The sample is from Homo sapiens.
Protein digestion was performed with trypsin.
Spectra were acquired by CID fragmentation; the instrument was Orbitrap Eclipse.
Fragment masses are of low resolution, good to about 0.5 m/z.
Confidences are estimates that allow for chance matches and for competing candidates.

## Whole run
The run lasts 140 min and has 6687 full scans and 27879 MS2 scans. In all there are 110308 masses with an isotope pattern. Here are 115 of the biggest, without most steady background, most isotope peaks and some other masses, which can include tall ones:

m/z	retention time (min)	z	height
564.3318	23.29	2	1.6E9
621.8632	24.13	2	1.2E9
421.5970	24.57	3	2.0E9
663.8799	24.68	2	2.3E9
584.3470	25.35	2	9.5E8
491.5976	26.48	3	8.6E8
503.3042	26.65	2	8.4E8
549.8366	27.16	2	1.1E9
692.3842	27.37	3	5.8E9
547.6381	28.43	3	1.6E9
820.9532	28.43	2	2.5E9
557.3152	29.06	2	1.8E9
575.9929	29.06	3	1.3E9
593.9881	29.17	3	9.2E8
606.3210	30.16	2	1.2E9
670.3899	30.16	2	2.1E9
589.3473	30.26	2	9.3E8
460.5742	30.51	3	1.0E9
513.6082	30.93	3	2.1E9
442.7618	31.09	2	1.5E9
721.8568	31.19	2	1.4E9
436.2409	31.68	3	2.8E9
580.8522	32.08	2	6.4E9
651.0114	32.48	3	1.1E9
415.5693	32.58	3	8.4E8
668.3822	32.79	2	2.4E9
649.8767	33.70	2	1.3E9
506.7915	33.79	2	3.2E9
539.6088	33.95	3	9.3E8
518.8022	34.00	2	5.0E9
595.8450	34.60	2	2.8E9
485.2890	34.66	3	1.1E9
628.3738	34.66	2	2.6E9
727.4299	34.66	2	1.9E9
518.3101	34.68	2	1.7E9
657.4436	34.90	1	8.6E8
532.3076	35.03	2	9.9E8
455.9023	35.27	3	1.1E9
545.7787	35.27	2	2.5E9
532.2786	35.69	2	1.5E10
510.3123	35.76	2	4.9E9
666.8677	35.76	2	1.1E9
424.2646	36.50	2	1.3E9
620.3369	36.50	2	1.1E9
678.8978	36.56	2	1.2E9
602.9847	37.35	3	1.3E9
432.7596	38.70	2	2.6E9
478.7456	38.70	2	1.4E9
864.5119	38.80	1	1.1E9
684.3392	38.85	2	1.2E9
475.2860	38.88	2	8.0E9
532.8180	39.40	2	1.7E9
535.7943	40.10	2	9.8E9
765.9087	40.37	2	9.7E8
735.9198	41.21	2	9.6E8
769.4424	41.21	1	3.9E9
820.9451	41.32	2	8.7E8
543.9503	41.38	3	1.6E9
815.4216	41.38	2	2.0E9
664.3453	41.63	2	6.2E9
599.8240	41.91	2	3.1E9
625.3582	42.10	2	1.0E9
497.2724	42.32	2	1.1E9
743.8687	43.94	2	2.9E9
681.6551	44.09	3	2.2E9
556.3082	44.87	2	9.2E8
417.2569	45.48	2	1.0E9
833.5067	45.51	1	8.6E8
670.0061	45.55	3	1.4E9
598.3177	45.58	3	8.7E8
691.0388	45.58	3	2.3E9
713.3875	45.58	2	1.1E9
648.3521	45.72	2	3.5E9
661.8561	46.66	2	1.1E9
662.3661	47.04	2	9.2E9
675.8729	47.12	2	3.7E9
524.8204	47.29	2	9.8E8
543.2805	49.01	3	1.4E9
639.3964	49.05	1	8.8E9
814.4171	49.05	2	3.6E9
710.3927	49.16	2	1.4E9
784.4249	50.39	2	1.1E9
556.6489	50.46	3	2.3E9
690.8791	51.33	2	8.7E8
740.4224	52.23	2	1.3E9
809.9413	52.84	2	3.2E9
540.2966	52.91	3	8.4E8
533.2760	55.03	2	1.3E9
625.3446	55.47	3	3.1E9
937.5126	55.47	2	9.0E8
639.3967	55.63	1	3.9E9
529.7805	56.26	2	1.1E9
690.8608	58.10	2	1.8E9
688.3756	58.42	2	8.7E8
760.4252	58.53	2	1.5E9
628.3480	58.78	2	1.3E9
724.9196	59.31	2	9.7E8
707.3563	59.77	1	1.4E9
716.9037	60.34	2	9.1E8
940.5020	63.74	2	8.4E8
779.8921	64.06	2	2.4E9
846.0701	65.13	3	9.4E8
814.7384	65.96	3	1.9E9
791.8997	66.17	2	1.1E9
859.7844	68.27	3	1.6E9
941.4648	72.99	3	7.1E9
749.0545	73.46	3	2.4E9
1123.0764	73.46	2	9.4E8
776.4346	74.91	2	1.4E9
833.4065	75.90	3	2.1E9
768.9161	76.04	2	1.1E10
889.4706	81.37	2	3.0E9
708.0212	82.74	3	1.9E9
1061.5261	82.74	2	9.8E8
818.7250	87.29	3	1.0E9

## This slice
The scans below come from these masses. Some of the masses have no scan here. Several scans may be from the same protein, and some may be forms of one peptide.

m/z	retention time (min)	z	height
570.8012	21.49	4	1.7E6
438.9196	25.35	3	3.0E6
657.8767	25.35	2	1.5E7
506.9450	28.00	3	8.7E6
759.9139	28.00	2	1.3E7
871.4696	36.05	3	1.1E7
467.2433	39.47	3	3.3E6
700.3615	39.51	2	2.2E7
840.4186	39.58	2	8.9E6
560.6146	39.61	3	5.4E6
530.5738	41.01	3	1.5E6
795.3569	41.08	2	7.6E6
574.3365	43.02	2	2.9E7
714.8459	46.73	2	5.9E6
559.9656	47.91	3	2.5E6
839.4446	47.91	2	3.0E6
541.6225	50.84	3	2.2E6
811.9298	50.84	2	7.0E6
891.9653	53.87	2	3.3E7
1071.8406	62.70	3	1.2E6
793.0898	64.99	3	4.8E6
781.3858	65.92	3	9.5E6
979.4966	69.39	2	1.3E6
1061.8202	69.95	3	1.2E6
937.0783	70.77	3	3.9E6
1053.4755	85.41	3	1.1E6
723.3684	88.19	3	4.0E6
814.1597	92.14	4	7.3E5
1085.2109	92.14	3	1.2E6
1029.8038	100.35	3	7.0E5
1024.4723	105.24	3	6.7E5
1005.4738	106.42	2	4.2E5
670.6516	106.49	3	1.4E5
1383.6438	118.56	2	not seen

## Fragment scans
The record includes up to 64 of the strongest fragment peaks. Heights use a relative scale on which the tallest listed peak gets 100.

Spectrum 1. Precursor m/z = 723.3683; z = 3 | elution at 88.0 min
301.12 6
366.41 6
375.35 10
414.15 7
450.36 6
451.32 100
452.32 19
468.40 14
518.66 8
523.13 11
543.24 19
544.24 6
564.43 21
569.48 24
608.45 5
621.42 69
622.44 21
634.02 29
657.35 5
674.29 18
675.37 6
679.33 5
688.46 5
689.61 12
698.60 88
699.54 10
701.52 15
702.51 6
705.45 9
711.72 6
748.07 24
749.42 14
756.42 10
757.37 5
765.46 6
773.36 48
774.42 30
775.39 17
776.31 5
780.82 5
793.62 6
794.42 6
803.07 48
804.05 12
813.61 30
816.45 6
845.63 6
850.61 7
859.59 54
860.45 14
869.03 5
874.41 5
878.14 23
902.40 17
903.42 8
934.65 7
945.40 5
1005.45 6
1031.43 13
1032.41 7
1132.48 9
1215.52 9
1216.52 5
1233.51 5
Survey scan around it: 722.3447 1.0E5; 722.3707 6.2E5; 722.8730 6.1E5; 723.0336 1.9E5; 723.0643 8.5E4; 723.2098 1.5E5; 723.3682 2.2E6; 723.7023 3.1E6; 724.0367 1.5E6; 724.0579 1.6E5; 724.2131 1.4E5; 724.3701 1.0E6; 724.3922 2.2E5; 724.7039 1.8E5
Suggested sequence: NDALEMVEETTWQGLK[+304.2071] (confident)
Protein: Very long-chain specific acyl-CoA dehydrogenase, mitochondrial (ACADVL, P49748)
Labelled peaks:
  451.32 y1 +K[+304.2071]
  564.43 y2 +L
  621.42 y3 +G
  749.42 y4 +Q
  375.35 y4(2+)
  468.40 y5(2+) +W
  569.48 y7(2+) +TT
  634.02 y8(2+) +E
  698.60 y9(2+) +E
  748.07 y10(2+) +V
  813.61 y11(2+) +M
  878.14 y12(2+) +E
  934.65 y13(2+) +L
  301.12 b3 +NDA
  414.15 b4 +L
  543.24 b5 +E
  674.29 b6 +M
  773.36 b7 +V
  902.40 b8 +E
  1031.43 b9 +E
  1132.48 b10 +T
  1233.51 b11 +T
  803.07 b14(2+) +WQG
  859.59 b15(2+) +L
  689.61 y9-18(2+)
  869.03 y12-18(2+)
  657.35 b6-17
  756.42 b7-17
  1215.52 b11-18
  608.45 b11-18(2+)
  701.52 b12-18(2+)
  765.46 b13-18(2+)
  452.32 y1 isotope
  544.24 b5 isotope
  622.44 y3 isotope
  675.37 b6 isotope
  757.37 b7-17 isotope
  903.42 b8 isotope
  1032.41 b9 isotope

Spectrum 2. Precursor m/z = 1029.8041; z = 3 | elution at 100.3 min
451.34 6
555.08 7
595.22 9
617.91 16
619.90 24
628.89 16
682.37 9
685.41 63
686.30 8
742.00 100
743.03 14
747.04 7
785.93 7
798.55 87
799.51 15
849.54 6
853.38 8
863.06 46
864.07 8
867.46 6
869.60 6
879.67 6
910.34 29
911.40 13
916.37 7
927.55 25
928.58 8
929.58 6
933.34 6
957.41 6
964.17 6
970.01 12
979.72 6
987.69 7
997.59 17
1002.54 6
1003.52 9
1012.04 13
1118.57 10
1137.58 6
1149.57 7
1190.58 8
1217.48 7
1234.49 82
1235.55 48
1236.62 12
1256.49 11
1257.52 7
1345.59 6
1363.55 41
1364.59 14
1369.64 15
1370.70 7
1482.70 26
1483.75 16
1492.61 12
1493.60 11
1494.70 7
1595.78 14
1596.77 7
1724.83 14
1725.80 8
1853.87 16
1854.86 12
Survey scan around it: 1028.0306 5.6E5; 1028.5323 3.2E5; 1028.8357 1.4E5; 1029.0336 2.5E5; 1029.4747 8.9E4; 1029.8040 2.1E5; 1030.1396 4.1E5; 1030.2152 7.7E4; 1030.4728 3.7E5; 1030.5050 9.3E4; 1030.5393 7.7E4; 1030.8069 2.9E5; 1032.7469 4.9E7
Suggested sequence: [+304.2071]-DWEC[+57.0215]MTELLLEEPVQGEEAM[+15.9949]SDR (probable)
Protein: Cohesin subunit SA-1 (STAG1, Q8WVM7)
Labelled peaks:
  595.22 y5
  853.38 y7 +EE
  910.34 y8 +G
  1137.58 y10 +VQ
  1234.49 y11 +P
  617.91 y11(2+)
  1363.55 y12 +E
  682.37 y12(2+)
  1492.61 y13 +E
  747.04 y13(2+)
  916.37 y16(2+) +LLL
  1256.49 b7
  628.89 b7(2+)
  1369.64 b8 +L
  685.41 b8(2+)
  1482.70 b9 +L
  742.00 b9(2+)
  1595.78 b10 +L
  798.55 b10(2+)
  1724.83 b11 +E
  863.06 b11(2+)
  1853.87 b12 +E
  927.55 b12(2+)
  1217.48 y11-17
  1345.59 y12-18
  867.46 a4
  911.40 y8 isotope
  1235.55 y11 isotope
  1257.52 b7 isotope
  1364.59 y12 isotope
  1370.70 b8 isotope
  1483.75 b9 isotope
  1493.60 y13 isotope
  1596.77 b10 isotope
  1725.80 b11 isotope
  1854.86 b12 isotope

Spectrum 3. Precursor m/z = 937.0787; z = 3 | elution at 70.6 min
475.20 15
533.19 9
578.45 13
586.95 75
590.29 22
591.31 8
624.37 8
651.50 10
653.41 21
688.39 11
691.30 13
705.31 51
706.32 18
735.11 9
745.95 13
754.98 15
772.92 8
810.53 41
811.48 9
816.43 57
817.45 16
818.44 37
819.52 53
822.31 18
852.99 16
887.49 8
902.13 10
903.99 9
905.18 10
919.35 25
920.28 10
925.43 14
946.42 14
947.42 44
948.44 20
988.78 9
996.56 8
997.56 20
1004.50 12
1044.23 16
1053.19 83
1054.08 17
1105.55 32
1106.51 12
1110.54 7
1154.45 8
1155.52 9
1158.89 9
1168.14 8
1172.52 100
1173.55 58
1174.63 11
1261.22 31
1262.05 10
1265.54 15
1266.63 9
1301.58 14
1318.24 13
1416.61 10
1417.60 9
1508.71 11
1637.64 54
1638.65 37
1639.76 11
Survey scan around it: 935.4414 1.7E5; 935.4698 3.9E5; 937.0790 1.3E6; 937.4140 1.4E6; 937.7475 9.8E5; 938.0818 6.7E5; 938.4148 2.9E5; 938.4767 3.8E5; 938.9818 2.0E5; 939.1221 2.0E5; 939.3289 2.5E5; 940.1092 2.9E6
Suggested sequence: [+304.2071]-NSFYMGTC[+57.0215]QDEPEQLDDWNR (confident)
Protein: Nuclear mitotic apparatus protein 1 (NUMA1, Q14980)
Labelled peaks:
  475.20 y3 +WNR
  590.29 y4 +D
  705.31 y5 +D
  818.44 y6 +L
  946.42 y7 +Q
  1172.52 y9 +PE
  586.95 y9(2+)
  1301.58 y10 +E
  651.50 y10(2+)
  1416.61 y11 +D
  772.92 y12(2+) +Q
  852.99 y13(2+) +C[+57.0215]
  997.56 y16(2+) +MGT
  653.41 b3 +[+304.2071]-NSF
  816.43 b4 +Y
  947.42 b5 +M
  1004.50 b6 +G
  1105.55 b7 +T
  1265.54 b8 +C[+57.0215]
  1508.71 b10 +QD
  754.98 b10(2+)
  1637.64 b11 +E
  819.52 b11(2+)
  996.56 b14(2+) +PEQ
  1053.19 b15(2+) +L
  1110.54 b16(2+) +D
  1168.14 b17(2+) +D
  1261.22 b18(2+) +W
  1318.24 b19(2+) +N
  1154.45 y9-18
  1155.52 y9-17
  745.95 b10-18(2+)
  810.53 b11-18(2+)
  591.31 y4 isotope
  706.32 y5 isotope
  817.45 b4 isotope
  948.44 b5 isotope
  1106.51 b7 isotope
  1173.55 y9 isotope
  1266.63 b8 isotope
  1417.60 y11 isotope
  1638.65 b11 isotope

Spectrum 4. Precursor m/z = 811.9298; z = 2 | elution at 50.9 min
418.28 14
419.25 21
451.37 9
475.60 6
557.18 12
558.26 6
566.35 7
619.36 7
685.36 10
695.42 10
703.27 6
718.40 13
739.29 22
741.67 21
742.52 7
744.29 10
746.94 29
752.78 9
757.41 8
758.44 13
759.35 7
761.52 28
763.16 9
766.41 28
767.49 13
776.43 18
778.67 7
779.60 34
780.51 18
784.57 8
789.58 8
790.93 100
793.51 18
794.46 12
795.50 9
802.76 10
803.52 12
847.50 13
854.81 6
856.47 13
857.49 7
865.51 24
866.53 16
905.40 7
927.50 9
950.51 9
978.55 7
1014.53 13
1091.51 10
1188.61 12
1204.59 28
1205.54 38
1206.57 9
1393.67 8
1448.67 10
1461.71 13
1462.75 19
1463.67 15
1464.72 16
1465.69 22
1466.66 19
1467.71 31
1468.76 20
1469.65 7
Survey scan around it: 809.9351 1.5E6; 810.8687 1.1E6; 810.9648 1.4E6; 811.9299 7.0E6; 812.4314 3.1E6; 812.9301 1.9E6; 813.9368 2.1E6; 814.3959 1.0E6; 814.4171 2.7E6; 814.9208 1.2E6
Suggested sequence: [+304.2071]-INSVEQNDMLR (confident)
Protein: Sodium/hydrogen exchanger 7 (SLC9A7, Q96T83)
Labelled peaks:
  419.25 y3 +MLR
  776.43 y6 +QND
  905.40 y7 +E
  1091.51 y9 +SV
  1205.54 y10 +N
  418.28 b1 +[+304.2071]-I
  619.36 b3 +NS
  718.40 b4 +V
  847.50 b5 +E
  1204.59 b8 +QND
  1448.67 b10 +ML
  1206.57 y10 isotope

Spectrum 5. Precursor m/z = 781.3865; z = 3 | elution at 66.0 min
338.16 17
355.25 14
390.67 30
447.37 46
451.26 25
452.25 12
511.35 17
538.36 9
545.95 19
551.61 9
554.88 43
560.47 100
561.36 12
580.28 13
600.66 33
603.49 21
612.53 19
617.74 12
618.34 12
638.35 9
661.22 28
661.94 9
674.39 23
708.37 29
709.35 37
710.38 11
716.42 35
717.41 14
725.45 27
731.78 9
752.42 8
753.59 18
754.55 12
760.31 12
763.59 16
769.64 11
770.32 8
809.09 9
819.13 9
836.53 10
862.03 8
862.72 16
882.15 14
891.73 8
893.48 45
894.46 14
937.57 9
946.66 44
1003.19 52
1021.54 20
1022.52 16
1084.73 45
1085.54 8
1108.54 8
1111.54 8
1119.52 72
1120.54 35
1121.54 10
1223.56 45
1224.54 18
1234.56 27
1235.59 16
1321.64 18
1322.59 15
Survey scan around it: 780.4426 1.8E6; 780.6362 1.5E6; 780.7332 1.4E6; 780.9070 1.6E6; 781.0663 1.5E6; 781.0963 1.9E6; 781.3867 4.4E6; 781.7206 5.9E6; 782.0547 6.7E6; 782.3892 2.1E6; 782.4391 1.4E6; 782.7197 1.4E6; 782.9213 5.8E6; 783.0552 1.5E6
Suggested sequence: [+304.2071]-EGM[+15.9949]AALQSDPWQQELYR (confident)
Protein: Very long-chain specific acyl-CoA dehydrogenase, mitochondrial (ACADVL, P49748)
Labelled peaks:
  338.16 y2 +YR
  451.26 y3 +L
  580.28 y4 +E
  708.37 y5 +Q
  836.53 y6 +Q
  1022.52 y7 +W
  1119.52 y8 +P
  560.47 y8(2+)
  1234.56 y9 +D
  617.74 y9(2+)
  1321.64 y10 +S
  725.45 y11(2+) +Q
  638.35 b3 +[+304.2071]-EGM[+15.9949]
  709.35 b4 +A
  390.67 b5(2+) +A
  893.48 b6 +L
  447.37 b6(2+)
  1021.54 b7 +Q
  1108.54 b8 +S
  554.88 b8(2+)
  1223.56 b9 +D
  612.53 b9(2+)
  882.15 b13(2+)
  946.66 b14(2+) +E
  1003.19 b15(2+) +L
  1084.73 b16(2+) +Y
  545.95 b8-18(2+)
  603.49 b9-18(2+)
  937.57 b14-18(2+)
  752.42 a5
  661.22 y10(2+) or b10(2+)
  710.38 b4 isotope
  894.46 b6 isotope
  1120.54 y8 isotope
  1224.54 b9 isotope
  1235.59 y9 isotope
  1322.59 y10 isotope

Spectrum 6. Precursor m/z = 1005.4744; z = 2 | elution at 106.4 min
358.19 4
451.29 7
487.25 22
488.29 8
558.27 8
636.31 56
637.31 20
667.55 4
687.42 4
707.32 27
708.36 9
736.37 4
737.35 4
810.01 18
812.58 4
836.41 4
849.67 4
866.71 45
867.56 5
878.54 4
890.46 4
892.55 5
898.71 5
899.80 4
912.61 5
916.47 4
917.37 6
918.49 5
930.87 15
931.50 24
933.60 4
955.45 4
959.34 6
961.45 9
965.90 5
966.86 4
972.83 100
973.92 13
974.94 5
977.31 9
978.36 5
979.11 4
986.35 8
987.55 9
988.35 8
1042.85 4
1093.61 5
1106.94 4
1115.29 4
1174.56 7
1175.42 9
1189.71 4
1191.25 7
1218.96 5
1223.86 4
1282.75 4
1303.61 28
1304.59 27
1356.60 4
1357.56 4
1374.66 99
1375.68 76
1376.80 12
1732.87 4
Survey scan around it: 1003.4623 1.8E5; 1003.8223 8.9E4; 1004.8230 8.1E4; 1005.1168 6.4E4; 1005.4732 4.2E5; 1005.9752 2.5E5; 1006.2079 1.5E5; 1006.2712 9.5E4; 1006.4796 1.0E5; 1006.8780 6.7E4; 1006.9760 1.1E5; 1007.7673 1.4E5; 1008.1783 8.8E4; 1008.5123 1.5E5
Suggested sequence: [+304.2071]-SVYEEDFEAPFLEM (probable)
Protein: Cullin-3 (CUL3, Q13618)
Labelled peaks:
  636.31 y5
  707.32 y6 +A
  836.41 y7 +E
  912.61 b5
  1174.56 b7 +DF
  1303.61 b8 +E
  1374.66 b9 +A
  637.31 y5 isotope
  708.36 y6 isotope
  1304.59 b8 isotope
  1375.68 b9 isotope

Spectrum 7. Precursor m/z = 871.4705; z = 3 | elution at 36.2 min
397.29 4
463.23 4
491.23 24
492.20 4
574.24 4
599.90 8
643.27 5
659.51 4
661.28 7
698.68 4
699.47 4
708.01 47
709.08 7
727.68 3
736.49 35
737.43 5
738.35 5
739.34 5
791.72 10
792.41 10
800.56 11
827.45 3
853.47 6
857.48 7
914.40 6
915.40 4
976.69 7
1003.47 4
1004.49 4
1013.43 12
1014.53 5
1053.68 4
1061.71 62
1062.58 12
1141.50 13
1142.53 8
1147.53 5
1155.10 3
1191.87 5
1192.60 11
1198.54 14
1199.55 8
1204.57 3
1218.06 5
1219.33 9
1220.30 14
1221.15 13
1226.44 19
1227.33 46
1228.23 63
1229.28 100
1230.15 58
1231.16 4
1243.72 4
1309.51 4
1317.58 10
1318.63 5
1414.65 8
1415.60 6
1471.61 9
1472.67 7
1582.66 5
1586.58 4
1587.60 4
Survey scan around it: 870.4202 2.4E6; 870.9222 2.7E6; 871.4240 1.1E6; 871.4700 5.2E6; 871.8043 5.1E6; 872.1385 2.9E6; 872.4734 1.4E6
Suggested sequence: [+304.2071]-GEP[+15.9949]GPVGVQGPP[+15.9949]GPAGEEGK[+304.2071]R (likely)
Protein: Collagen alpha-1(I) chain (COL1A1, P02452), if the peptide is right
Labelled peaks:
  397.29 y4(2+)
  1147.53 y8
  574.24 y8(2+)
  1204.57 y9 +G
  1317.58 y10 +P[+15.9949]
  659.51 y10(2+)
  1414.65 y11 +P
  708.01 y11(2+)
  1471.61 y12 +G
  736.49 y12(2+)
  800.56 y13(2+) +Q
  976.69 y17(2+)
  1061.71 y19(2+) +P[+15.9949]G
  491.23 b2 +[+304.2071]-GE
  661.28 b4 +P[+15.9949]G
  857.48 b6 +PV
  914.40 b7 +G
  1013.43 b8 +V
  1141.50 b9 +Q
  1198.54 b10 +G
  599.90 b10(2+)
  1003.47 b19(2+)
  1219.33 b20(2+) +K[+304.2071]
  643.27 b4-18
  463.23 a2
  791.72 y13-17(2+) or y13-18(2+)
  492.20 b2 isotope
  915.40 b7 isotope
  1014.53 b8 isotope
  1142.53 b9 isotope
  1199.55 b10 isotope
  1318.63 y10 isotope
  1415.60 y11 isotope
  1472.67 y12 isotope

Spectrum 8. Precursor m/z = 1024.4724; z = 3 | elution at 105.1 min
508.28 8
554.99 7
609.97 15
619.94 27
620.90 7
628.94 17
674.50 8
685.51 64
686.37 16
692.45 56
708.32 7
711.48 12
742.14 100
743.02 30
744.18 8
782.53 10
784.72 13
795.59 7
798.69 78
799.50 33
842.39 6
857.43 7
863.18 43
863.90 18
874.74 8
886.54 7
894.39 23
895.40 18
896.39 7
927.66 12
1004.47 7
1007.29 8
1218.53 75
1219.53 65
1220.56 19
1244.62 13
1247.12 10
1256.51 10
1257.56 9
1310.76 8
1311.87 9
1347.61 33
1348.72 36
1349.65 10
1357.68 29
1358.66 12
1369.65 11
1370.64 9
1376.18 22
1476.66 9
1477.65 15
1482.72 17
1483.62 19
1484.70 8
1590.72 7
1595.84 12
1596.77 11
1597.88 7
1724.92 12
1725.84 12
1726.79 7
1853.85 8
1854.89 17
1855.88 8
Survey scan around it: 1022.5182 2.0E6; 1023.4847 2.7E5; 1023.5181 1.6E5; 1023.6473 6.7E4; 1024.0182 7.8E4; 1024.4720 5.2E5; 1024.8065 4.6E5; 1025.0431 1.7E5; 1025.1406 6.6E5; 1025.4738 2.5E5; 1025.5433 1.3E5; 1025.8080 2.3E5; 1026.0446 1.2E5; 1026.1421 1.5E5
Relative to scan 2, this peptide measures about 16.00 Da lighter. The peaks in common include scan 2's b9, b9(2+), b10, b10(2+), b11, b11(2+), b12 and b12(2+). Moved by the same mass, divided by the ion's charge: scan 2's y8 to 894.39, y11 to 1218.53, y11(2+) to 609.97, y12 to 1347.61, y12(2+) to 674.50.
Suggested sequence: [+304.2071]-DWEC[+57.0215]MTELLLEEPVQGEEAMSDR (probable)
Protein: Cohesin subunit SA-1 (STAG1, Q8WVM7)
Labelled peaks:
  508.28 y4
  708.32 y6 +EA
  894.39 y8 +GE
  1218.53 y11 +PVQ
  609.97 y11(2+)
  1347.61 y12 +E
  674.50 y12(2+)
  1476.66 y13 +E
  795.59 y14(2+) +L
  1256.51 b7
  628.94 b7(2+)
  1369.65 b8 +L
  685.51 b8(2+)
  1482.72 b9 +L
  742.14 b9(2+)
  1595.84 b10 +L
  798.69 b10(2+)
  1724.92 b11 +E
  863.18 b11(2+)
  1853.85 b12 +E
  927.66 b12(2+)
  1247.12 b18(2+)
  1004.47 y9-18
  1219.53 y11 isotope
  1257.56 b7 isotope
  1370.64 b8 isotope
  1483.62 b9 isotope
  1596.77 b10 isotope
  1725.84 b11 isotope

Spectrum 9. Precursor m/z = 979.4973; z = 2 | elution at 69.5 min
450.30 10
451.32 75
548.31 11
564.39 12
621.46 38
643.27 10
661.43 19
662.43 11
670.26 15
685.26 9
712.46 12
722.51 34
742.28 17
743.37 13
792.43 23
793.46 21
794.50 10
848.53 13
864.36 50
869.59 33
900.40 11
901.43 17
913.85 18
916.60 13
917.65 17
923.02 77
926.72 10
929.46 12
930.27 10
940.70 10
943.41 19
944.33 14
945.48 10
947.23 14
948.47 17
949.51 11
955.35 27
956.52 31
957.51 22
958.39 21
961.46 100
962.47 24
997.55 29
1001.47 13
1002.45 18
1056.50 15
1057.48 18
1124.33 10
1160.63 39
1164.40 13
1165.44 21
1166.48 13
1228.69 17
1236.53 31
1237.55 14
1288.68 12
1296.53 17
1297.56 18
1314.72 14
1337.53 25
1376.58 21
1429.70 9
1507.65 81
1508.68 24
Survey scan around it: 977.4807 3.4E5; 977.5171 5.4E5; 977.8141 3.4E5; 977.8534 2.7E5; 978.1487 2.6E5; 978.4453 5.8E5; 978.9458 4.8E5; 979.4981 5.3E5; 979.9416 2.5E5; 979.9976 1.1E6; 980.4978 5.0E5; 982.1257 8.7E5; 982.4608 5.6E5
Suggested sequence: [+42.0106]-AGPESDAQYQFTGIK[+304.2071] (confident)
Protein: ATP synthase F(0) complex subunit k, mitochondrial (ATP5MK, Q96IX5)
Labelled peaks:
  451.32 y1 +K[+304.2071]
  564.39 y2 +I
  621.46 y3 +G
  722.51 y4 +T
  869.59 y5 +F
  997.55 y6 +Q
  1160.63 y7 +Y
  1288.68 y8 +Q
  923.02 y14(2+)
  670.26 b7
  961.46 b9 +QY
  1236.53 b11 +QF
  1337.53 b12 +T
  1507.65 b14 +GI
  943.41 b9-18
  1376.58 b13-18
  962.47 b9 isotope
  1237.55 b11 isotope
  1508.68 b14 isotope

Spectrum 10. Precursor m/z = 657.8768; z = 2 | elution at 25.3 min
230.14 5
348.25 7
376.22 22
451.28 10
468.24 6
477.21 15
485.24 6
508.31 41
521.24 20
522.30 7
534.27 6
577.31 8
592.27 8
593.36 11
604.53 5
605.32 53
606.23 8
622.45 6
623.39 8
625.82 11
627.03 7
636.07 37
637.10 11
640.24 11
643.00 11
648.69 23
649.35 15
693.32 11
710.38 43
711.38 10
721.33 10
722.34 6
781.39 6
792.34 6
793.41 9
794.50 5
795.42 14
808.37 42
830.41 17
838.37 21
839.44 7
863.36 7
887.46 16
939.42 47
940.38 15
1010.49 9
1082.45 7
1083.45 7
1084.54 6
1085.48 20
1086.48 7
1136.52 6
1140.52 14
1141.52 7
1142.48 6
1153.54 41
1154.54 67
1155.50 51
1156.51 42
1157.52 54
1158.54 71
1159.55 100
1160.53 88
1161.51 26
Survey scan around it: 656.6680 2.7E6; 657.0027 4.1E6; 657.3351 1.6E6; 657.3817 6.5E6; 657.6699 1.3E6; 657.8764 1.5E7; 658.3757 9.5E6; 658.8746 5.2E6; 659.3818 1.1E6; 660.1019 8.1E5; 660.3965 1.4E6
Suggested sequence: [+304.2071]-ATGAPGAGPGVR (confident)
Protein: Sterol 26-hydroxylase, mitochondrial (CYP27A1, Q02318)
Labelled peaks:
  485.24 y5
  710.38 y8 +PGA
  781.39 y9 +A
  838.37 y10 +G
  939.42 y11 +T
  376.22 b1 +[+304.2071]-A
  477.21 b2 +T
  534.27 b3 +G
  605.32 b4 +A
  830.41 b7 +PGA
  887.46 b8 +G
  1140.52 b11 +PGV
  468.24 y5-17
  693.32 y8-17
  348.25 a1
  577.31 a4
  648.69 precursor-18(2+)
  606.23 b4 isotope
  711.38 y8 isotope
  839.44 y10 isotope
  940.38 y11 isotope
  1141.52 b11 isotope

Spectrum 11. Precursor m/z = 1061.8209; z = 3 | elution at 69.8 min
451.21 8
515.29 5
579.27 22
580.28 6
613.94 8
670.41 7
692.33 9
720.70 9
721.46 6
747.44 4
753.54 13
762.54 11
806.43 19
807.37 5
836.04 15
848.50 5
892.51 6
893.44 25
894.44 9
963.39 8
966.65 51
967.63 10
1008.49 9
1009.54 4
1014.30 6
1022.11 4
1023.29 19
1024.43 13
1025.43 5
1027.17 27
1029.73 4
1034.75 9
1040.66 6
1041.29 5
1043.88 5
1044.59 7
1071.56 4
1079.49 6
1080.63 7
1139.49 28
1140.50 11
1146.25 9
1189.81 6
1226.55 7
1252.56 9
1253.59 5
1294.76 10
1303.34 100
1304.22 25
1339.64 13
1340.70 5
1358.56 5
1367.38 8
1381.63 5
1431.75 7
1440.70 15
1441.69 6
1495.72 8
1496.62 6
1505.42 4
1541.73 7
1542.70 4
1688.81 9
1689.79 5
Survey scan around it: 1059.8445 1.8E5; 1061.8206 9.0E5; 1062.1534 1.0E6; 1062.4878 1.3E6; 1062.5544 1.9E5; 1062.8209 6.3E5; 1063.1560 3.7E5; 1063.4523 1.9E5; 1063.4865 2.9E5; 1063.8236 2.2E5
Suggested sequence: [+304.2071]-EAQNTC[+57.0215]AM[+15.9949]LTTFNEIDMSNIQEM[+15.9949]R (confident)
Protein: Dihydrolipoyllysine-residue succinyltransferase component of 2-oxoglutarate dehydrogenase complex, mitochondrial (DLST, P36957)
Labelled peaks:
  451.21 y3 +EM[+15.9949]R
  579.27 y4 +Q
  692.33 y5 +I
  806.43 y6 +N
  893.44 y7 +S
  1024.43 y8 +M
  1139.49 y9 +D
  1252.56 y10 +I
  1381.63 y11 +E
  1495.72 y12 +N
  747.44 b4
  848.50 b5 +T
  1008.49 b6 +C[+57.0215]
  1079.49 b7 +A
  1226.55 b8 +M[+15.9949]
  1339.64 b9 +L
  1440.70 b10 +T
  1541.73 b11 +T
  1688.81 b12 +F
  966.65 b14(2+) +NE
  1023.29 b15(2+) +I
  1080.63 b16(2+) +D
  1146.25 b17(2+) +M
  1303.34 b20(2+) +SNI
  1431.75 b22(2+) +QE
  1505.42 b23(2+) +M[+15.9949]
  836.04 b12-18(2+)
  1071.56 b16-18(2+)
  580.28 y4 isotope
  807.37 y6 isotope
  894.44 y7 isotope
  1009.54 b6 isotope
  1025.43 y8 isotope
  1140.50 y9 isotope
  1253.59 y10 isotope
  1340.70 b9 isotope
  1441.69 b10 isotope
  1496.62 y12 isotope
  1542.70 b11 isotope
  1689.79 b12 isotope

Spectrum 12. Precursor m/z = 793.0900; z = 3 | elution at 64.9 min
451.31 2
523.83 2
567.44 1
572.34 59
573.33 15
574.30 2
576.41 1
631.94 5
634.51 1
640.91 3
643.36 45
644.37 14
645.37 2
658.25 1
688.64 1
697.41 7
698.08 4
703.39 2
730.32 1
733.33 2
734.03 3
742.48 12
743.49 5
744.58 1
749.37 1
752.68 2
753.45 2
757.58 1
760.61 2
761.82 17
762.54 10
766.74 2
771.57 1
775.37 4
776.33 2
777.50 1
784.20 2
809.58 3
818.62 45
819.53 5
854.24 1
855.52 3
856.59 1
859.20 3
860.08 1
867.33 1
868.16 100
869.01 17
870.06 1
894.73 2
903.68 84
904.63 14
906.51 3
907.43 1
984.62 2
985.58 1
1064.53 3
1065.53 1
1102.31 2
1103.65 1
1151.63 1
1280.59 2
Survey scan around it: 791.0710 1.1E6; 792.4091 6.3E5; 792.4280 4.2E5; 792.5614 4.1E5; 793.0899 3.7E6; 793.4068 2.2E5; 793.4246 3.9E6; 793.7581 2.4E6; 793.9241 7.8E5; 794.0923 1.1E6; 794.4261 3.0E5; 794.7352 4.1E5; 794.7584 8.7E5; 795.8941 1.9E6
Suggested sequence: [+304.2071]-SALNSESASELELVAPTQAR (confident)
Protein: PEX5-related protein (PEX5L, Q8IYB4)
Labelled peaks:
  572.34 y5
  643.36 y6 +A
  742.48 y7 +V
  855.52 y8 +L
  906.51 b6
  1064.53 b8 +SA
  640.91 b10(2+) +SE
  697.41 b11(2+) +L
  761.82 b12(2+) +E
  818.62 b13(2+) +L
  868.16 b14(2+) +V
  903.68 b15(2+) +A
  1102.31 b19(2+)
  631.94 b10-18(2+)
  809.58 b13-18(2+)
  859.20 b14-18(2+)
  573.33 y5 isotope
  644.37 y6 isotope
  743.49 y7 isotope
  856.59 y8 isotope
  907.43 b6 isotope
  1065.53 b8 isotope

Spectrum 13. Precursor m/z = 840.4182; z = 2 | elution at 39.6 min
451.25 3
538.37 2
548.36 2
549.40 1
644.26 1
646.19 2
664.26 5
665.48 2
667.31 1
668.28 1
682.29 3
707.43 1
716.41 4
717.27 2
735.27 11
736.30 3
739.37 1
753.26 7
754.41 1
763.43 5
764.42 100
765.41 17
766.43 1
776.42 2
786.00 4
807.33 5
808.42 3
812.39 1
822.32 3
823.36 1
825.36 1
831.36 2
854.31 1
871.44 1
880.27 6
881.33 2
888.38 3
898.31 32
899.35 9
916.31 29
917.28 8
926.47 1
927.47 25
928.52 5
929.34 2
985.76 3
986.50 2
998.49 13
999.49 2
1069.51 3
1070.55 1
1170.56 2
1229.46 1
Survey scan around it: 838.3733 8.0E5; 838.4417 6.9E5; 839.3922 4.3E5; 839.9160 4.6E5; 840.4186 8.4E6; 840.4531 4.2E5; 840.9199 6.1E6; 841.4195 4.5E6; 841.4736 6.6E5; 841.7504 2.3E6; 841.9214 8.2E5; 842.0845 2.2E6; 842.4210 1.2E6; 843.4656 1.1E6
Suggested sequence: TFTC[+57.0215]TAAYPESK[+304.2071] (confident)
Protein: Immunoglobulin heavy constant alpha 1 (IGHA1, P01876)
Labelled peaks:
  451.25 y1 +K[+304.2071]
  538.37 y2 +S
  667.31 y3 +E
  764.42 y4 +P
  927.47 y5 +Y
  998.49 y6 +A
  1069.51 y7 +A
  716.41 y10(2+) +TC[+57.0215]T
  682.29 b6
  753.26 b7 +A
  916.31 b8 +Y
  1229.46 b11 +PES
  664.26 b6-18
  735.27 b7-18
  898.31 b8-18
  888.38 a8
  736.30 b7-18 isotope
  754.41 b7 isotope
  765.41 y4 isotope
  899.35 b8-18 isotope
  917.28 b8 isotope
  928.52 y5 isotope
  999.49 y6 isotope
  1070.55 y7 isotope

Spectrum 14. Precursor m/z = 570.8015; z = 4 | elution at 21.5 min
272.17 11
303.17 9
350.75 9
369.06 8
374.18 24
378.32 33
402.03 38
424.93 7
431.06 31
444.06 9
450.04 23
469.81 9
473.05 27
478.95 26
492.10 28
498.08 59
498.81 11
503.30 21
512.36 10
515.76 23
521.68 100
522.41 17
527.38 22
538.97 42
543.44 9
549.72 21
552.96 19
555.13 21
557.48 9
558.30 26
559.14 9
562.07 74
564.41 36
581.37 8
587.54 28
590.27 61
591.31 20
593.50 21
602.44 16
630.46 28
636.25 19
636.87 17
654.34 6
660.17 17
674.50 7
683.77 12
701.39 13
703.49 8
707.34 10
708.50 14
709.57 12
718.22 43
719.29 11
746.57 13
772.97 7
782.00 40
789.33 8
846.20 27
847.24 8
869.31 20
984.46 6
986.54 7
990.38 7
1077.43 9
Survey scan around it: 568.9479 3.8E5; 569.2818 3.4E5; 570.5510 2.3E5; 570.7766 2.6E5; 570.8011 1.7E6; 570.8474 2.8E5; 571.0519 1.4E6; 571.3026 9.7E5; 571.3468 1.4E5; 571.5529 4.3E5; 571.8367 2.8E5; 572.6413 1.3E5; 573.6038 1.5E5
Suggested sequence: [+304.2071]-EK[+304.2071]EHASGSGAQSEAAGR (confident)
Protein: Nuclear mitotic apparatus protein 1 (NUMA1, Q14980)
Labelled peaks:
  303.17 y3 +AGR
  374.18 y4 +A
  503.30 y5 +E
  590.27 y6 +S
  789.33 y8 +AQ
  990.38 y11 +GSG
  1077.43 y12 +S
  538.97 y12(2+)
  602.44 b5(2+)
  674.50 b7(2+) +SG
  746.57 b9(2+) +SG
  782.00 b10(2+) +A
  521.68 b10(3+)
  564.41 b11(3+) +Q
  701.39 y7-17
  772.97 b10-18(2+)
  498.08 b9(3+) or b3(2+)
  593.50 b12(3+) or b5-18(2+)
  718.22 y7 or b8(2+)
  846.20 b11(2+) or y9
  591.31 y6 isotope

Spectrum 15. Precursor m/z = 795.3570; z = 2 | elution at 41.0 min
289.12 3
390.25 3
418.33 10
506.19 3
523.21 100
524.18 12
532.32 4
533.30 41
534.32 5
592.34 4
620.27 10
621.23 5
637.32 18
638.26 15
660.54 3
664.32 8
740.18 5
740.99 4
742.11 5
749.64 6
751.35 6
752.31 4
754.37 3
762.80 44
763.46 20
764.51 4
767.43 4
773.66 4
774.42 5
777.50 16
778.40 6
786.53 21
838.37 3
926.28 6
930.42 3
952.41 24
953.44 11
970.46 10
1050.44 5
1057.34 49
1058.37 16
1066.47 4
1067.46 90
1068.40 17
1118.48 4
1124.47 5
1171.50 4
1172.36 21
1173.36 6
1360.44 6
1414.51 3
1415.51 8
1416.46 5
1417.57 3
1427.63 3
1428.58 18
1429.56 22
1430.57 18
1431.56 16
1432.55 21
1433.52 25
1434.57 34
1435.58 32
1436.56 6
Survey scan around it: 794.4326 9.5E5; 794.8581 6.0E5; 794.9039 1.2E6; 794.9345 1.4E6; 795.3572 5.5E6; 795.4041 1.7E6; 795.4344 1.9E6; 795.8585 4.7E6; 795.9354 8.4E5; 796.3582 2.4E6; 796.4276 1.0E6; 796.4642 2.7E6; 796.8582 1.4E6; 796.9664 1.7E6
Suggested sequence: [+304.2071]-IDMSSNN[+0.9840]GC[+57.0215]MR (confident)
Protein: Bifunctional glutamate/proline--tRNA ligase (EPRS1, P07814)
Labelled peaks:
  523.21 y4
  638.26 y5 +N[+0.9840]
  926.28 y8 +SSN
  1057.34 y9 +M
  1172.36 y10 +D
  418.33 b1 +[+304.2071]-I
  533.30 b2 +D
  664.32 b3 +M
  751.35 b4 +S
  838.37 b5 +S
  952.41 b6 +N
  1067.46 b7 +N[+0.9840]
  1124.47 b8 +G
  1415.51 b10 +C[+57.0215]M
  289.12 y2-17
  506.19 y4-17
  1050.44 b7-17
  390.25 a1
  786.53 precursor-18(2+)
  524.18 y4 isotope
  534.32 b2 isotope
  953.44 b6 isotope
  1058.37 y9 isotope
  1068.40 b7 isotope
  1173.36 y10 isotope
  1416.46 b10 isotope

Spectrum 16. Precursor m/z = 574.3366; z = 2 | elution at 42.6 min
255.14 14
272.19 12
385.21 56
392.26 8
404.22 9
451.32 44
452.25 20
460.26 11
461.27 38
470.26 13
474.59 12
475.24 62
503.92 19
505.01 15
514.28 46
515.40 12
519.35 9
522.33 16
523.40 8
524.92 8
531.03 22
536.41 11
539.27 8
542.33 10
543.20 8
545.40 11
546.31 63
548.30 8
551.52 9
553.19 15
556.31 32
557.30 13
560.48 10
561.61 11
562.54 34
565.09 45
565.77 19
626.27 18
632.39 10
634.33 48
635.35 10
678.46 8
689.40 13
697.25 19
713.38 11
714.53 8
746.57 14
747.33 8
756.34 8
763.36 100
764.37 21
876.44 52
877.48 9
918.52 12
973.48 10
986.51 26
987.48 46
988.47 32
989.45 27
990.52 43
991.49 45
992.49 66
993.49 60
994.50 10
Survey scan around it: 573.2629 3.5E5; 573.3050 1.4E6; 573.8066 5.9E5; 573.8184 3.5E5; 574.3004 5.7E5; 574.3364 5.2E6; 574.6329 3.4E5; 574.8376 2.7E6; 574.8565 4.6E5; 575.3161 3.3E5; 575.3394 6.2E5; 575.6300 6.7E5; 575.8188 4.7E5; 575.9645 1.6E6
Suggested sequence: [+304.2071]-SLEEIPR (probable)
Protein: Sterol 26-hydroxylase, mitochondrial (CYP27A1, Q02318)
Labelled peaks:
  272.19 y2 +PR
  385.21 y3 +I
  514.28 y4 +E
  756.34 y6 +LE
  392.26 b1 +[+304.2071]-S
  634.33 b3 +LE
  763.36 b4 +E
  876.44 b5 +I
  973.48 b6 +P
  255.14 y2-17
  626.27 y5-17
  565.09 precursor-18(2+)
  515.40 y4 isotope
  635.35 b3 isotope
  764.37 b4 isotope
  877.48 b5 isotope

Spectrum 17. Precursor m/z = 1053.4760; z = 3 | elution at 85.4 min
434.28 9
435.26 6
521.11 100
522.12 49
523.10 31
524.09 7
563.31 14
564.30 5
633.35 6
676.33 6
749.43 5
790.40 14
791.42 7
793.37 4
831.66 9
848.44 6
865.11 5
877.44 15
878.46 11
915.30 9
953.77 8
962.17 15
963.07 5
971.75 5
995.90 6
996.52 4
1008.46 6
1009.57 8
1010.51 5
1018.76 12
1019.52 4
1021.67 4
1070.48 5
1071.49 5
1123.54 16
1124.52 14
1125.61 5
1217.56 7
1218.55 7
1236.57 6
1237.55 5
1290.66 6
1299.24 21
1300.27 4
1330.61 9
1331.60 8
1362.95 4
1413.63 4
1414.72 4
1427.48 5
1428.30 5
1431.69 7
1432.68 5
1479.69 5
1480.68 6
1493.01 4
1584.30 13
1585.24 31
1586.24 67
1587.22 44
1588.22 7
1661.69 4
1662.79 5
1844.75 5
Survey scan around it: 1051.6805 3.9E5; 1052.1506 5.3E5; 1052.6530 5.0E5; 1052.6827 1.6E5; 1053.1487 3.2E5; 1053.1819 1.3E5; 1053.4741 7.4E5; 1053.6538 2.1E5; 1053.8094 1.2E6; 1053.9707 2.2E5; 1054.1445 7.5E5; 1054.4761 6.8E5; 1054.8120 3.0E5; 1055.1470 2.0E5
Suggested sequence: [+304.2071]-EAQNTC[+47.9847]AM[+15.9949]LTTFNEIDMSNIQEMR (probable)
Protein: Dihydrolipoyllysine-residue succinyltransferase component of 2-oxoglutarate dehydrogenase complex, mitochondrial (DLST, P36957)
Labelled peaks:
  563.31 y4
  676.33 y5 +I
  790.40 y6 +N
  877.44 y7 +S
  1008.46 y8 +M
  1123.54 y9 +D
  1236.57 y10 +I
  1479.69 y12 +NE
  915.30 y15(2+) +TTF
  971.75 y16(2+) +L
  434.28 b1 +[+304.2071]-E
  633.35 b3 +AQ
  848.44 b5 +NT
  1070.48 b7 +C[+47.9847]A
  1217.56 b8 +M[+15.9949]
  1330.61 b9 +L
  1431.69 b10 +T
  962.17 b14(2+)
  1018.76 b15(2+) +I
  1413.63 b10-18
  1661.69 b12-18
  1662.79 b12-17
  831.66 b12-18(2+)
  1009.57 b15-18(2+)
  564.30 y4 isotope
  791.42 y6 isotope
  878.46 y7 isotope
  1124.52 y9 isotope
  1237.55 y10 isotope
  1331.60 b9 isotope
  1432.68 b10 isotope

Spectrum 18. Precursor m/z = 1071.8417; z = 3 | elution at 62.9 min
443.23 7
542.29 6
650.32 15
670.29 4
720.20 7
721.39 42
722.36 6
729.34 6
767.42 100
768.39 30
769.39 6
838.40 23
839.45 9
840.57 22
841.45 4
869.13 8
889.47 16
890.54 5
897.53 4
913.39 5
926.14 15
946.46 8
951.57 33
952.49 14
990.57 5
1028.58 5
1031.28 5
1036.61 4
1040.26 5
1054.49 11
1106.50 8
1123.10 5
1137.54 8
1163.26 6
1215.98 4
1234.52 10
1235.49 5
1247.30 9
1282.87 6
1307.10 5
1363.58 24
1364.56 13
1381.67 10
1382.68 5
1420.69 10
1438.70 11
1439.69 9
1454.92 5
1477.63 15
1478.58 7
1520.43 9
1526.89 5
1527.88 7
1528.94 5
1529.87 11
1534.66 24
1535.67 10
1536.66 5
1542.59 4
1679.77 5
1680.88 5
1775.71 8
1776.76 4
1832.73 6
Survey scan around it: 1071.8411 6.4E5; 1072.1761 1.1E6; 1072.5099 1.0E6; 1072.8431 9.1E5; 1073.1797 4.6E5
Suggested sequence: [+304.2071]-SEEAPAGC[+57.0215]GAEGGGPGSGPFADLAPGAVHMR (confident)
Protein: Ribonuclease P protein subunit p25 (RPP25, Q9BUL9)
Labelled peaks:
  443.23 y3 +HMR
  542.29 y4 +V
  670.29 y6 +GA
  767.42 y7 +P
  838.40 y8 +A
  951.57 y9 +L
  1137.54 y11 +AD
  1381.67 y13 +PF
  1438.70 y14 +G
  1679.77 y17 +PGS
  840.57 y17(2+)
  869.13 y18(2+) +G
  897.53 y19(2+) +G
  926.14 y20(2+) +G
  990.57 y21(2+) +E
  1054.49 y23(2+) +GA
  1163.26 y25(2+) +GC[+57.0215]
  1247.30 y27(2+) +PA
  1282.87 y28(2+) +A
  650.32 b3 +[+304.2071]-SEE
  721.39 b4 +A
  889.47 b6 +PA
  946.46 b7 +G
  1106.50 b8 +C[+57.0215]
  1234.52 b10 +GA
  1363.58 b11 +E
  1477.63 b13 +GG
  1534.66 b14 +G
  1775.71 b17 +PGS
  1832.73 b18 +G
  1454.92 b29(2+)
  1520.43 b30(2+) +M
  1123.10 b22-18(2+)
  1420.69 b12 or y14-18
  722.36 b4 isotope
  768.39 y7 isotope
  839.45 y8 isotope
  890.54 b6 isotope
  952.49 y9 isotope
  1235.49 b10 isotope
  1364.56 b11 isotope
  1382.68 y13 isotope
  1439.69 y14 isotope
  1478.58 b13 isotope
  1535.67 b14 isotope
  1680.88 y17 isotope
  1776.76 b17 isotope

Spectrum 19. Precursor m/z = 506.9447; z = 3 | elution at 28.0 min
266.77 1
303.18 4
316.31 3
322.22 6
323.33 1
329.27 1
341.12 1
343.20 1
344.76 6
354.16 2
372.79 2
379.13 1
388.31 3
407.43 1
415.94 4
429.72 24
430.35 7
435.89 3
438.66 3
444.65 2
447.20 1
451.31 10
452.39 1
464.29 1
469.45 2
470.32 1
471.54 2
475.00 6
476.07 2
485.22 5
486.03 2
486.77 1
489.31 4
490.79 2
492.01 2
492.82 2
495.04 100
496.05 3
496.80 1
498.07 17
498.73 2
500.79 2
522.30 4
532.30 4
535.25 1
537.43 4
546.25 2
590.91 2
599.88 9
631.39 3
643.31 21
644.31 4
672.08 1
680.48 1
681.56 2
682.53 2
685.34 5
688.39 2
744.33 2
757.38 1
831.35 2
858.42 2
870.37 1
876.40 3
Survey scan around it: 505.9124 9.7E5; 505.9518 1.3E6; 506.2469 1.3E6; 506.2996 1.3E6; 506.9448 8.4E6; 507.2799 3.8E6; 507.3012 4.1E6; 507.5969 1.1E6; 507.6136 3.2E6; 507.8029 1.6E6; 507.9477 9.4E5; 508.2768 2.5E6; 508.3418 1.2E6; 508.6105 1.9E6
Suggested sequence: [+304.2071]-VQVGSTPQDQR (confident)
Protein: Sphingomyelin phosphodiesterase 3 (SMPD3, Q9NY59)
Labelled peaks:
  303.18 y2 +QR
  546.25 y4 +QD
  643.31 y5 +P
  322.22 y5(2+)
  372.79 y6(2+) +T
  444.65 y8(2+) +GS
  532.30 b2 +[+304.2071]-VQ
  631.39 b3 +V
  388.31 b5(2+) +GS
  876.40 b6 +T
  429.72 b6-18(2+)
  599.88 b9-18(2+)
  644.31 y5 isotope

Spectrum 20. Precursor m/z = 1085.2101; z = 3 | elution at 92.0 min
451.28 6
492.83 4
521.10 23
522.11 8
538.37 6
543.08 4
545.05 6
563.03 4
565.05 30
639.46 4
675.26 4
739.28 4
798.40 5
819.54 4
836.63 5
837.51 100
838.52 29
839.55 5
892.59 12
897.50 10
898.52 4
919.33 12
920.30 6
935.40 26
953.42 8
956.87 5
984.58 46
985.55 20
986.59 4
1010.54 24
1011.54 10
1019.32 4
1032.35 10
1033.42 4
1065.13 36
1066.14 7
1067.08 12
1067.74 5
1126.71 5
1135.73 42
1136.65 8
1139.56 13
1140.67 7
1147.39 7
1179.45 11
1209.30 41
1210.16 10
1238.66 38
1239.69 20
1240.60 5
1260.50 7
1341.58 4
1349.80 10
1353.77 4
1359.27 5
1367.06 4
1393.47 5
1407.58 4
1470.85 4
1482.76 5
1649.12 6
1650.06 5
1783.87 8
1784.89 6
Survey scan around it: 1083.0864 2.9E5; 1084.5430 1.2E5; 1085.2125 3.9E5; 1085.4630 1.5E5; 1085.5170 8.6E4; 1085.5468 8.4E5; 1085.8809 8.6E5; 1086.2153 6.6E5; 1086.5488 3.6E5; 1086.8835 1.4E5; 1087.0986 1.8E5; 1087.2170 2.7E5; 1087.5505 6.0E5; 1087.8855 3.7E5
Suggested sequence: [+304.2071]-NYSEVIEVDESDVEEDIFPTTSK[+304.2071] (confident)
Protein: Double-strand break repair protein MRE11 (MRE11, P49959)
Labelled peaks:
  451.28 y1 +K[+304.2071]
  538.37 y2 +S
  639.46 y3 +T
  837.51 y5 +PT
  984.58 y6 +F
  492.83 y6(2+)
  1341.58 y9 +EDI
  1470.85 y10 +E
  1179.45 y18(2+)
  798.40 b4
  897.50 b5 +V
  1010.54 b6 +I
  1139.56 b7 +E
  1238.66 b8 +V
  1353.77 b9 +D
  1482.76 b10 +E
  1783.87 b13 +SDV
  892.59 b13(2+)
  956.87 b14(2+) +E
  1135.73 b17(2+) +EDI
  1209.30 b18(2+) +F
  819.54 y5-18
  1126.71 b17-18(2+)
  1349.80 b21-18(2+)
  838.52 y5 isotope
  898.52 b5 isotope
  985.55 y6 isotope
  1011.54 b6 isotope
  1140.67 b7 isotope
  1239.69 b8 isotope
  1784.89 b13 isotope

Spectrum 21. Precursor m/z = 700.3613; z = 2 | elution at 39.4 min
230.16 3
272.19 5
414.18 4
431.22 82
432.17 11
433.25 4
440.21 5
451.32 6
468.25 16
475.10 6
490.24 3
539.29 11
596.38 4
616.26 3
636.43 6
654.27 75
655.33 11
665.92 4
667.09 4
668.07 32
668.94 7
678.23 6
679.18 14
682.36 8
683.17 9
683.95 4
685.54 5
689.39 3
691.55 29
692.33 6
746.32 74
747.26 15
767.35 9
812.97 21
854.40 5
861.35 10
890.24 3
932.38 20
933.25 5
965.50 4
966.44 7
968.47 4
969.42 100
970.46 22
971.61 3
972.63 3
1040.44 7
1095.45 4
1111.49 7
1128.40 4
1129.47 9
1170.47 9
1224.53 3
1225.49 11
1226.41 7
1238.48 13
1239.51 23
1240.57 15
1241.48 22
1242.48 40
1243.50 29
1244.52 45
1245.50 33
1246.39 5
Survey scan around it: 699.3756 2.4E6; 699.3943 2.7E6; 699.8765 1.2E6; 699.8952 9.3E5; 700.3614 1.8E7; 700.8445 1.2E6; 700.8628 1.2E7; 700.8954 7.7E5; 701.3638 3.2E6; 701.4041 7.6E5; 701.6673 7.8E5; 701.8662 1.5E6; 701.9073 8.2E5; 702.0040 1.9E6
Suggested sequence: [+304.2071]-YADLSDAANR (confident)
Protein: Peripherin (PRPH, P41219)
Labelled peaks:
  431.22 y4
  746.32 y7 +LSD
  861.35 y8 +D
  932.38 y9 +A
  468.25 b1 +[+304.2071]-Y
  539.29 b2 +A
  654.27 b3 +D
  767.35 b4 +L
  854.40 b5 +S
  969.42 b6 +D
  1040.44 b7 +A
  1111.49 b8 +A
  1225.49 b9 +N
  414.18 y4-17
  616.26 y6-17
  440.21 a1
  691.55 precursor-18(2+)
  432.17 y4 isotope
  655.33 b3 isotope
  747.26 y7 isotope
  933.25 y9 isotope
  970.46 b6 isotope
  1226.41 b9 isotope

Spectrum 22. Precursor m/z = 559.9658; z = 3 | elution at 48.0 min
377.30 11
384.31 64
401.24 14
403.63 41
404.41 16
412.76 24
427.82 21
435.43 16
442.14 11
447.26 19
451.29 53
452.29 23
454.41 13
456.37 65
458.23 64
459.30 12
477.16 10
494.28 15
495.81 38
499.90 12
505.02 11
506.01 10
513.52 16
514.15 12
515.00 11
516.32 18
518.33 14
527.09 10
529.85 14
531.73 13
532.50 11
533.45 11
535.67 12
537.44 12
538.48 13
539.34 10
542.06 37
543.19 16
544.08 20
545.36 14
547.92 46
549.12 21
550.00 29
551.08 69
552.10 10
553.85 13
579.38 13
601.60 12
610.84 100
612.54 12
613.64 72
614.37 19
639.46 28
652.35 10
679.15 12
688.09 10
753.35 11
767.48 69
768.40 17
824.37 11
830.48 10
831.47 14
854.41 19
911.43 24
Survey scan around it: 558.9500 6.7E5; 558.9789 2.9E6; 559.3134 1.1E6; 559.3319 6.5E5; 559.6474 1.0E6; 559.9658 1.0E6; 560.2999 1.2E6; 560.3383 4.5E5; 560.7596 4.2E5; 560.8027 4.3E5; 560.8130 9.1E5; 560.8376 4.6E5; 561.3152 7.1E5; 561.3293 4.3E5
Suggested sequence: [+304.2071]-SEMTASPLVGPER (confident)
Protein: Serine/threonine-protein kinase MARK1 (MARK1, Q9P0L2)
Labelled peaks:
  401.24 y3 +PER
  458.23 y4 +G
  767.48 y7 +PLV
  384.31 y7(2+)
  854.41 y8 +S
  427.82 y8(2+)
  579.38 y11(2+) +MTA
  652.35 b3 +[+304.2071]-SEM
  753.35 b4 +T
  824.37 b5 +A
  911.43 b6 +S
  456.37 b6(2+)
  610.84 b9(2+) +PLV
  639.46 b10(2+) +G
  688.09 b11(2+) +P
  495.81 b7-18(2+)
  505.02 b7(2+) or y10-18(2+)
  459.30 y4 isotope
  768.40 y7 isotope

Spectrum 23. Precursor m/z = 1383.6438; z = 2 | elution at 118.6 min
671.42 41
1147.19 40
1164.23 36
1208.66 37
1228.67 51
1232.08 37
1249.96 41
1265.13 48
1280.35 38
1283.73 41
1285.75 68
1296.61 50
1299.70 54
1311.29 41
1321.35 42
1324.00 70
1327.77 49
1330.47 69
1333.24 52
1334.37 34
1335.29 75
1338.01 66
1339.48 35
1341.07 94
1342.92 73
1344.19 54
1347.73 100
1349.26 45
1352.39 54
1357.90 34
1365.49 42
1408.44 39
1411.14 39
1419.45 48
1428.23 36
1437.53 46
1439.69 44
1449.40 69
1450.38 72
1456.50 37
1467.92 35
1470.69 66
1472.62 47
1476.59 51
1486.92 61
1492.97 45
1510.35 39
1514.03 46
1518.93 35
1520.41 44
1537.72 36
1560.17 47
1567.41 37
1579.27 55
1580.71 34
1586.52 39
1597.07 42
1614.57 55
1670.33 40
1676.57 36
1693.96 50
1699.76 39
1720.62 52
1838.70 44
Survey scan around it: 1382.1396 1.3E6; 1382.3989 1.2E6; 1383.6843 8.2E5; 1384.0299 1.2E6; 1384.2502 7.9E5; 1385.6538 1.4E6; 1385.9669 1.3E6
Suggested sequence: [+42.0106]-M[+15.9949]EC[+57.0215]DLMETDILESLEDLGYK[+304.2071] (unlikely); alternatively [+42.0106]-MEC[+57.0215]DLM[+15.9949]ETDILESLEDLGYK[+304.2071] (unlikely)
Protein: Protein FAM98A (FAM98A, Q8NCA5), if the peptide is right
Labelled peaks (first sequence):
  671.42 y3 +GYK[+304.2071]
  1228.67 y8
  1357.90 y9 +E
  1470.69 y10 +L
  1296.61 b10

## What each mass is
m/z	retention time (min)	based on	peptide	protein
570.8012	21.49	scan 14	[+304.2071]-EK[+304.2071]EHASGSGAQSEAAGR	NUMA1
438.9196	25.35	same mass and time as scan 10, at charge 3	[+304.2071]-ATGAPGAGPGVR	CYP27A1
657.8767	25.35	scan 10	[+304.2071]-ATGAPGAGPGVR	CYP27A1
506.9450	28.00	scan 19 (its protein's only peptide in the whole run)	[+304.2071]-VQVGSTPQDQR	SMPD3 (rests on one peptide)
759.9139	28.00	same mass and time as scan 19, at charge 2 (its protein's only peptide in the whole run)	[+304.2071]-VQVGSTPQDQR	SMPD3 (rests on one peptide)
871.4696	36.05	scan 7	[+304.2071]-GEP[+15.9949]GPVGVQGPP[+15.9949]GPAGEEGK[+304.2071]R (uncertain)	COL1A1, if the peptide is right
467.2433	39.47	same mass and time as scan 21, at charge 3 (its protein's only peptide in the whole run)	[+304.2071]-YADLSDAANR	PRPH (rests on one peptide)
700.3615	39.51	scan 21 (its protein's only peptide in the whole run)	[+304.2071]-YADLSDAANR	PRPH (rests on one peptide)
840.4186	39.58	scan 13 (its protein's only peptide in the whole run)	TFTC[+57.0215]TAAYPESK[+304.2071]	IGHA1 (rests on one peptide)
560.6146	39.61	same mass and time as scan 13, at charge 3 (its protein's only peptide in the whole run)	TFTC[+57.0215]TAAYPESK[+304.2071]	IGHA1 (rests on one peptide)
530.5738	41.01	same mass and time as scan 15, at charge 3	[+304.2071]-IDMSSNN[+0.9840]GC[+57.0215]MR	EPRS1
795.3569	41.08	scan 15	[+304.2071]-IDMSSNN[+0.9840]GC[+57.0215]MR	EPRS1
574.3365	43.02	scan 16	[+304.2071]-SLEEIPR	CYP27A1
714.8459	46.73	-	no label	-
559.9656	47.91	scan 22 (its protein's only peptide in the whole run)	[+304.2071]-SEMTASPLVGPER	MARK1 (rests on one peptide)
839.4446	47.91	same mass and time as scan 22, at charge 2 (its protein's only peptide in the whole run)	[+304.2071]-SEMTASPLVGPER	MARK1 (rests on one peptide)
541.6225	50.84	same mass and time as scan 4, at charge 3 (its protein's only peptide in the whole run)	[+304.2071]-INSVEQNDMLR	SLC9A7 (rests on one peptide)
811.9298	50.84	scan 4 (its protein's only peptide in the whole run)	[+304.2071]-INSVEQNDMLR	SLC9A7 (rests on one peptide)
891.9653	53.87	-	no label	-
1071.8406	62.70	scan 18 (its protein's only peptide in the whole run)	[+304.2071]-SEEAPAGC[+57.0215]GAEGGGPGSGPFADLAPGAVHMR	RPP25 (rests on one peptide)
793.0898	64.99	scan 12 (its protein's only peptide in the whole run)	[+304.2071]-SALNSESASELELVAPTQAR	PEX5L (rests on one peptide)
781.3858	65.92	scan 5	[+304.2071]-EGM[+15.9949]AALQSDPWQQELYR	ACADVL
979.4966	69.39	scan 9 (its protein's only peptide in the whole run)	[+42.0106]-AGPESDAQYQFTGIK[+304.2071]	ATP5MK (rests on one peptide)
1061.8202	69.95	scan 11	[+304.2071]-EAQNTC[+57.0215]AM[+15.9949]LTTFNEIDMSNIQEM[+15.9949]R	DLST
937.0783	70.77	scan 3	[+304.2071]-NSFYMGTC[+57.0215]QDEPEQLDDWNR	NUMA1
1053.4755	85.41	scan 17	[+304.2071]-EAQNTC[+47.9847]AM[+15.9949]LTTFNEIDMSNIQEMR	DLST
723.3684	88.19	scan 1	NDALEMVEETTWQGLK[+304.2071]	ACADVL
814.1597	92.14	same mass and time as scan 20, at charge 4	[+304.2071]-NYSEVIEVDESDVEEDIFPTTSK[+304.2071]	MRE11
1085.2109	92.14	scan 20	[+304.2071]-NYSEVIEVDESDVEEDIFPTTSK[+304.2071]	MRE11
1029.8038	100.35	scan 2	[+304.2071]-DWEC[+57.0215]MTELLLEEPVQGEEAM[+15.9949]SDR	STAG1
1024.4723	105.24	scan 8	[+304.2071]-DWEC[+57.0215]MTELLLEEPVQGEEAMSDR	STAG1
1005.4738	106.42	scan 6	[+304.2071]-SVYEEDFEAPFLEM	CUL3
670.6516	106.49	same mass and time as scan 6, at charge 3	[+304.2071]-SVYEEDFEAPFLEM	CUL3
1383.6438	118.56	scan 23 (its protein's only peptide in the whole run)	[+42.0106]-M[+15.9949]EC[+57.0215]DLMETDILESLEDLGYK[+304.2071] (only a guess)	FAM98A, if the peptide is right (rests on one peptide)

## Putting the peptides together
- Scans 1 and 5: 2 peptides of Very long-chain specific acyl-CoA dehydrogenase, mitochondrial (ACADVL, P49748). These scans cover residues 122-137 and 616-632 of its 655 residues.
- Scans 3 and 14: 2 peptides of Nuclear mitotic apparatus protein 1 (NUMA1, Q14980). These scans cover residues 1098-1114 and 1900-1919 of its 2115 residues.
- Scans 10 and 16: 2 peptides of Sterol 26-hydroxylase, mitochondrial (CYP27A1, Q02318). These scans cover residues 40-51 and 56-62 of its 531 residues.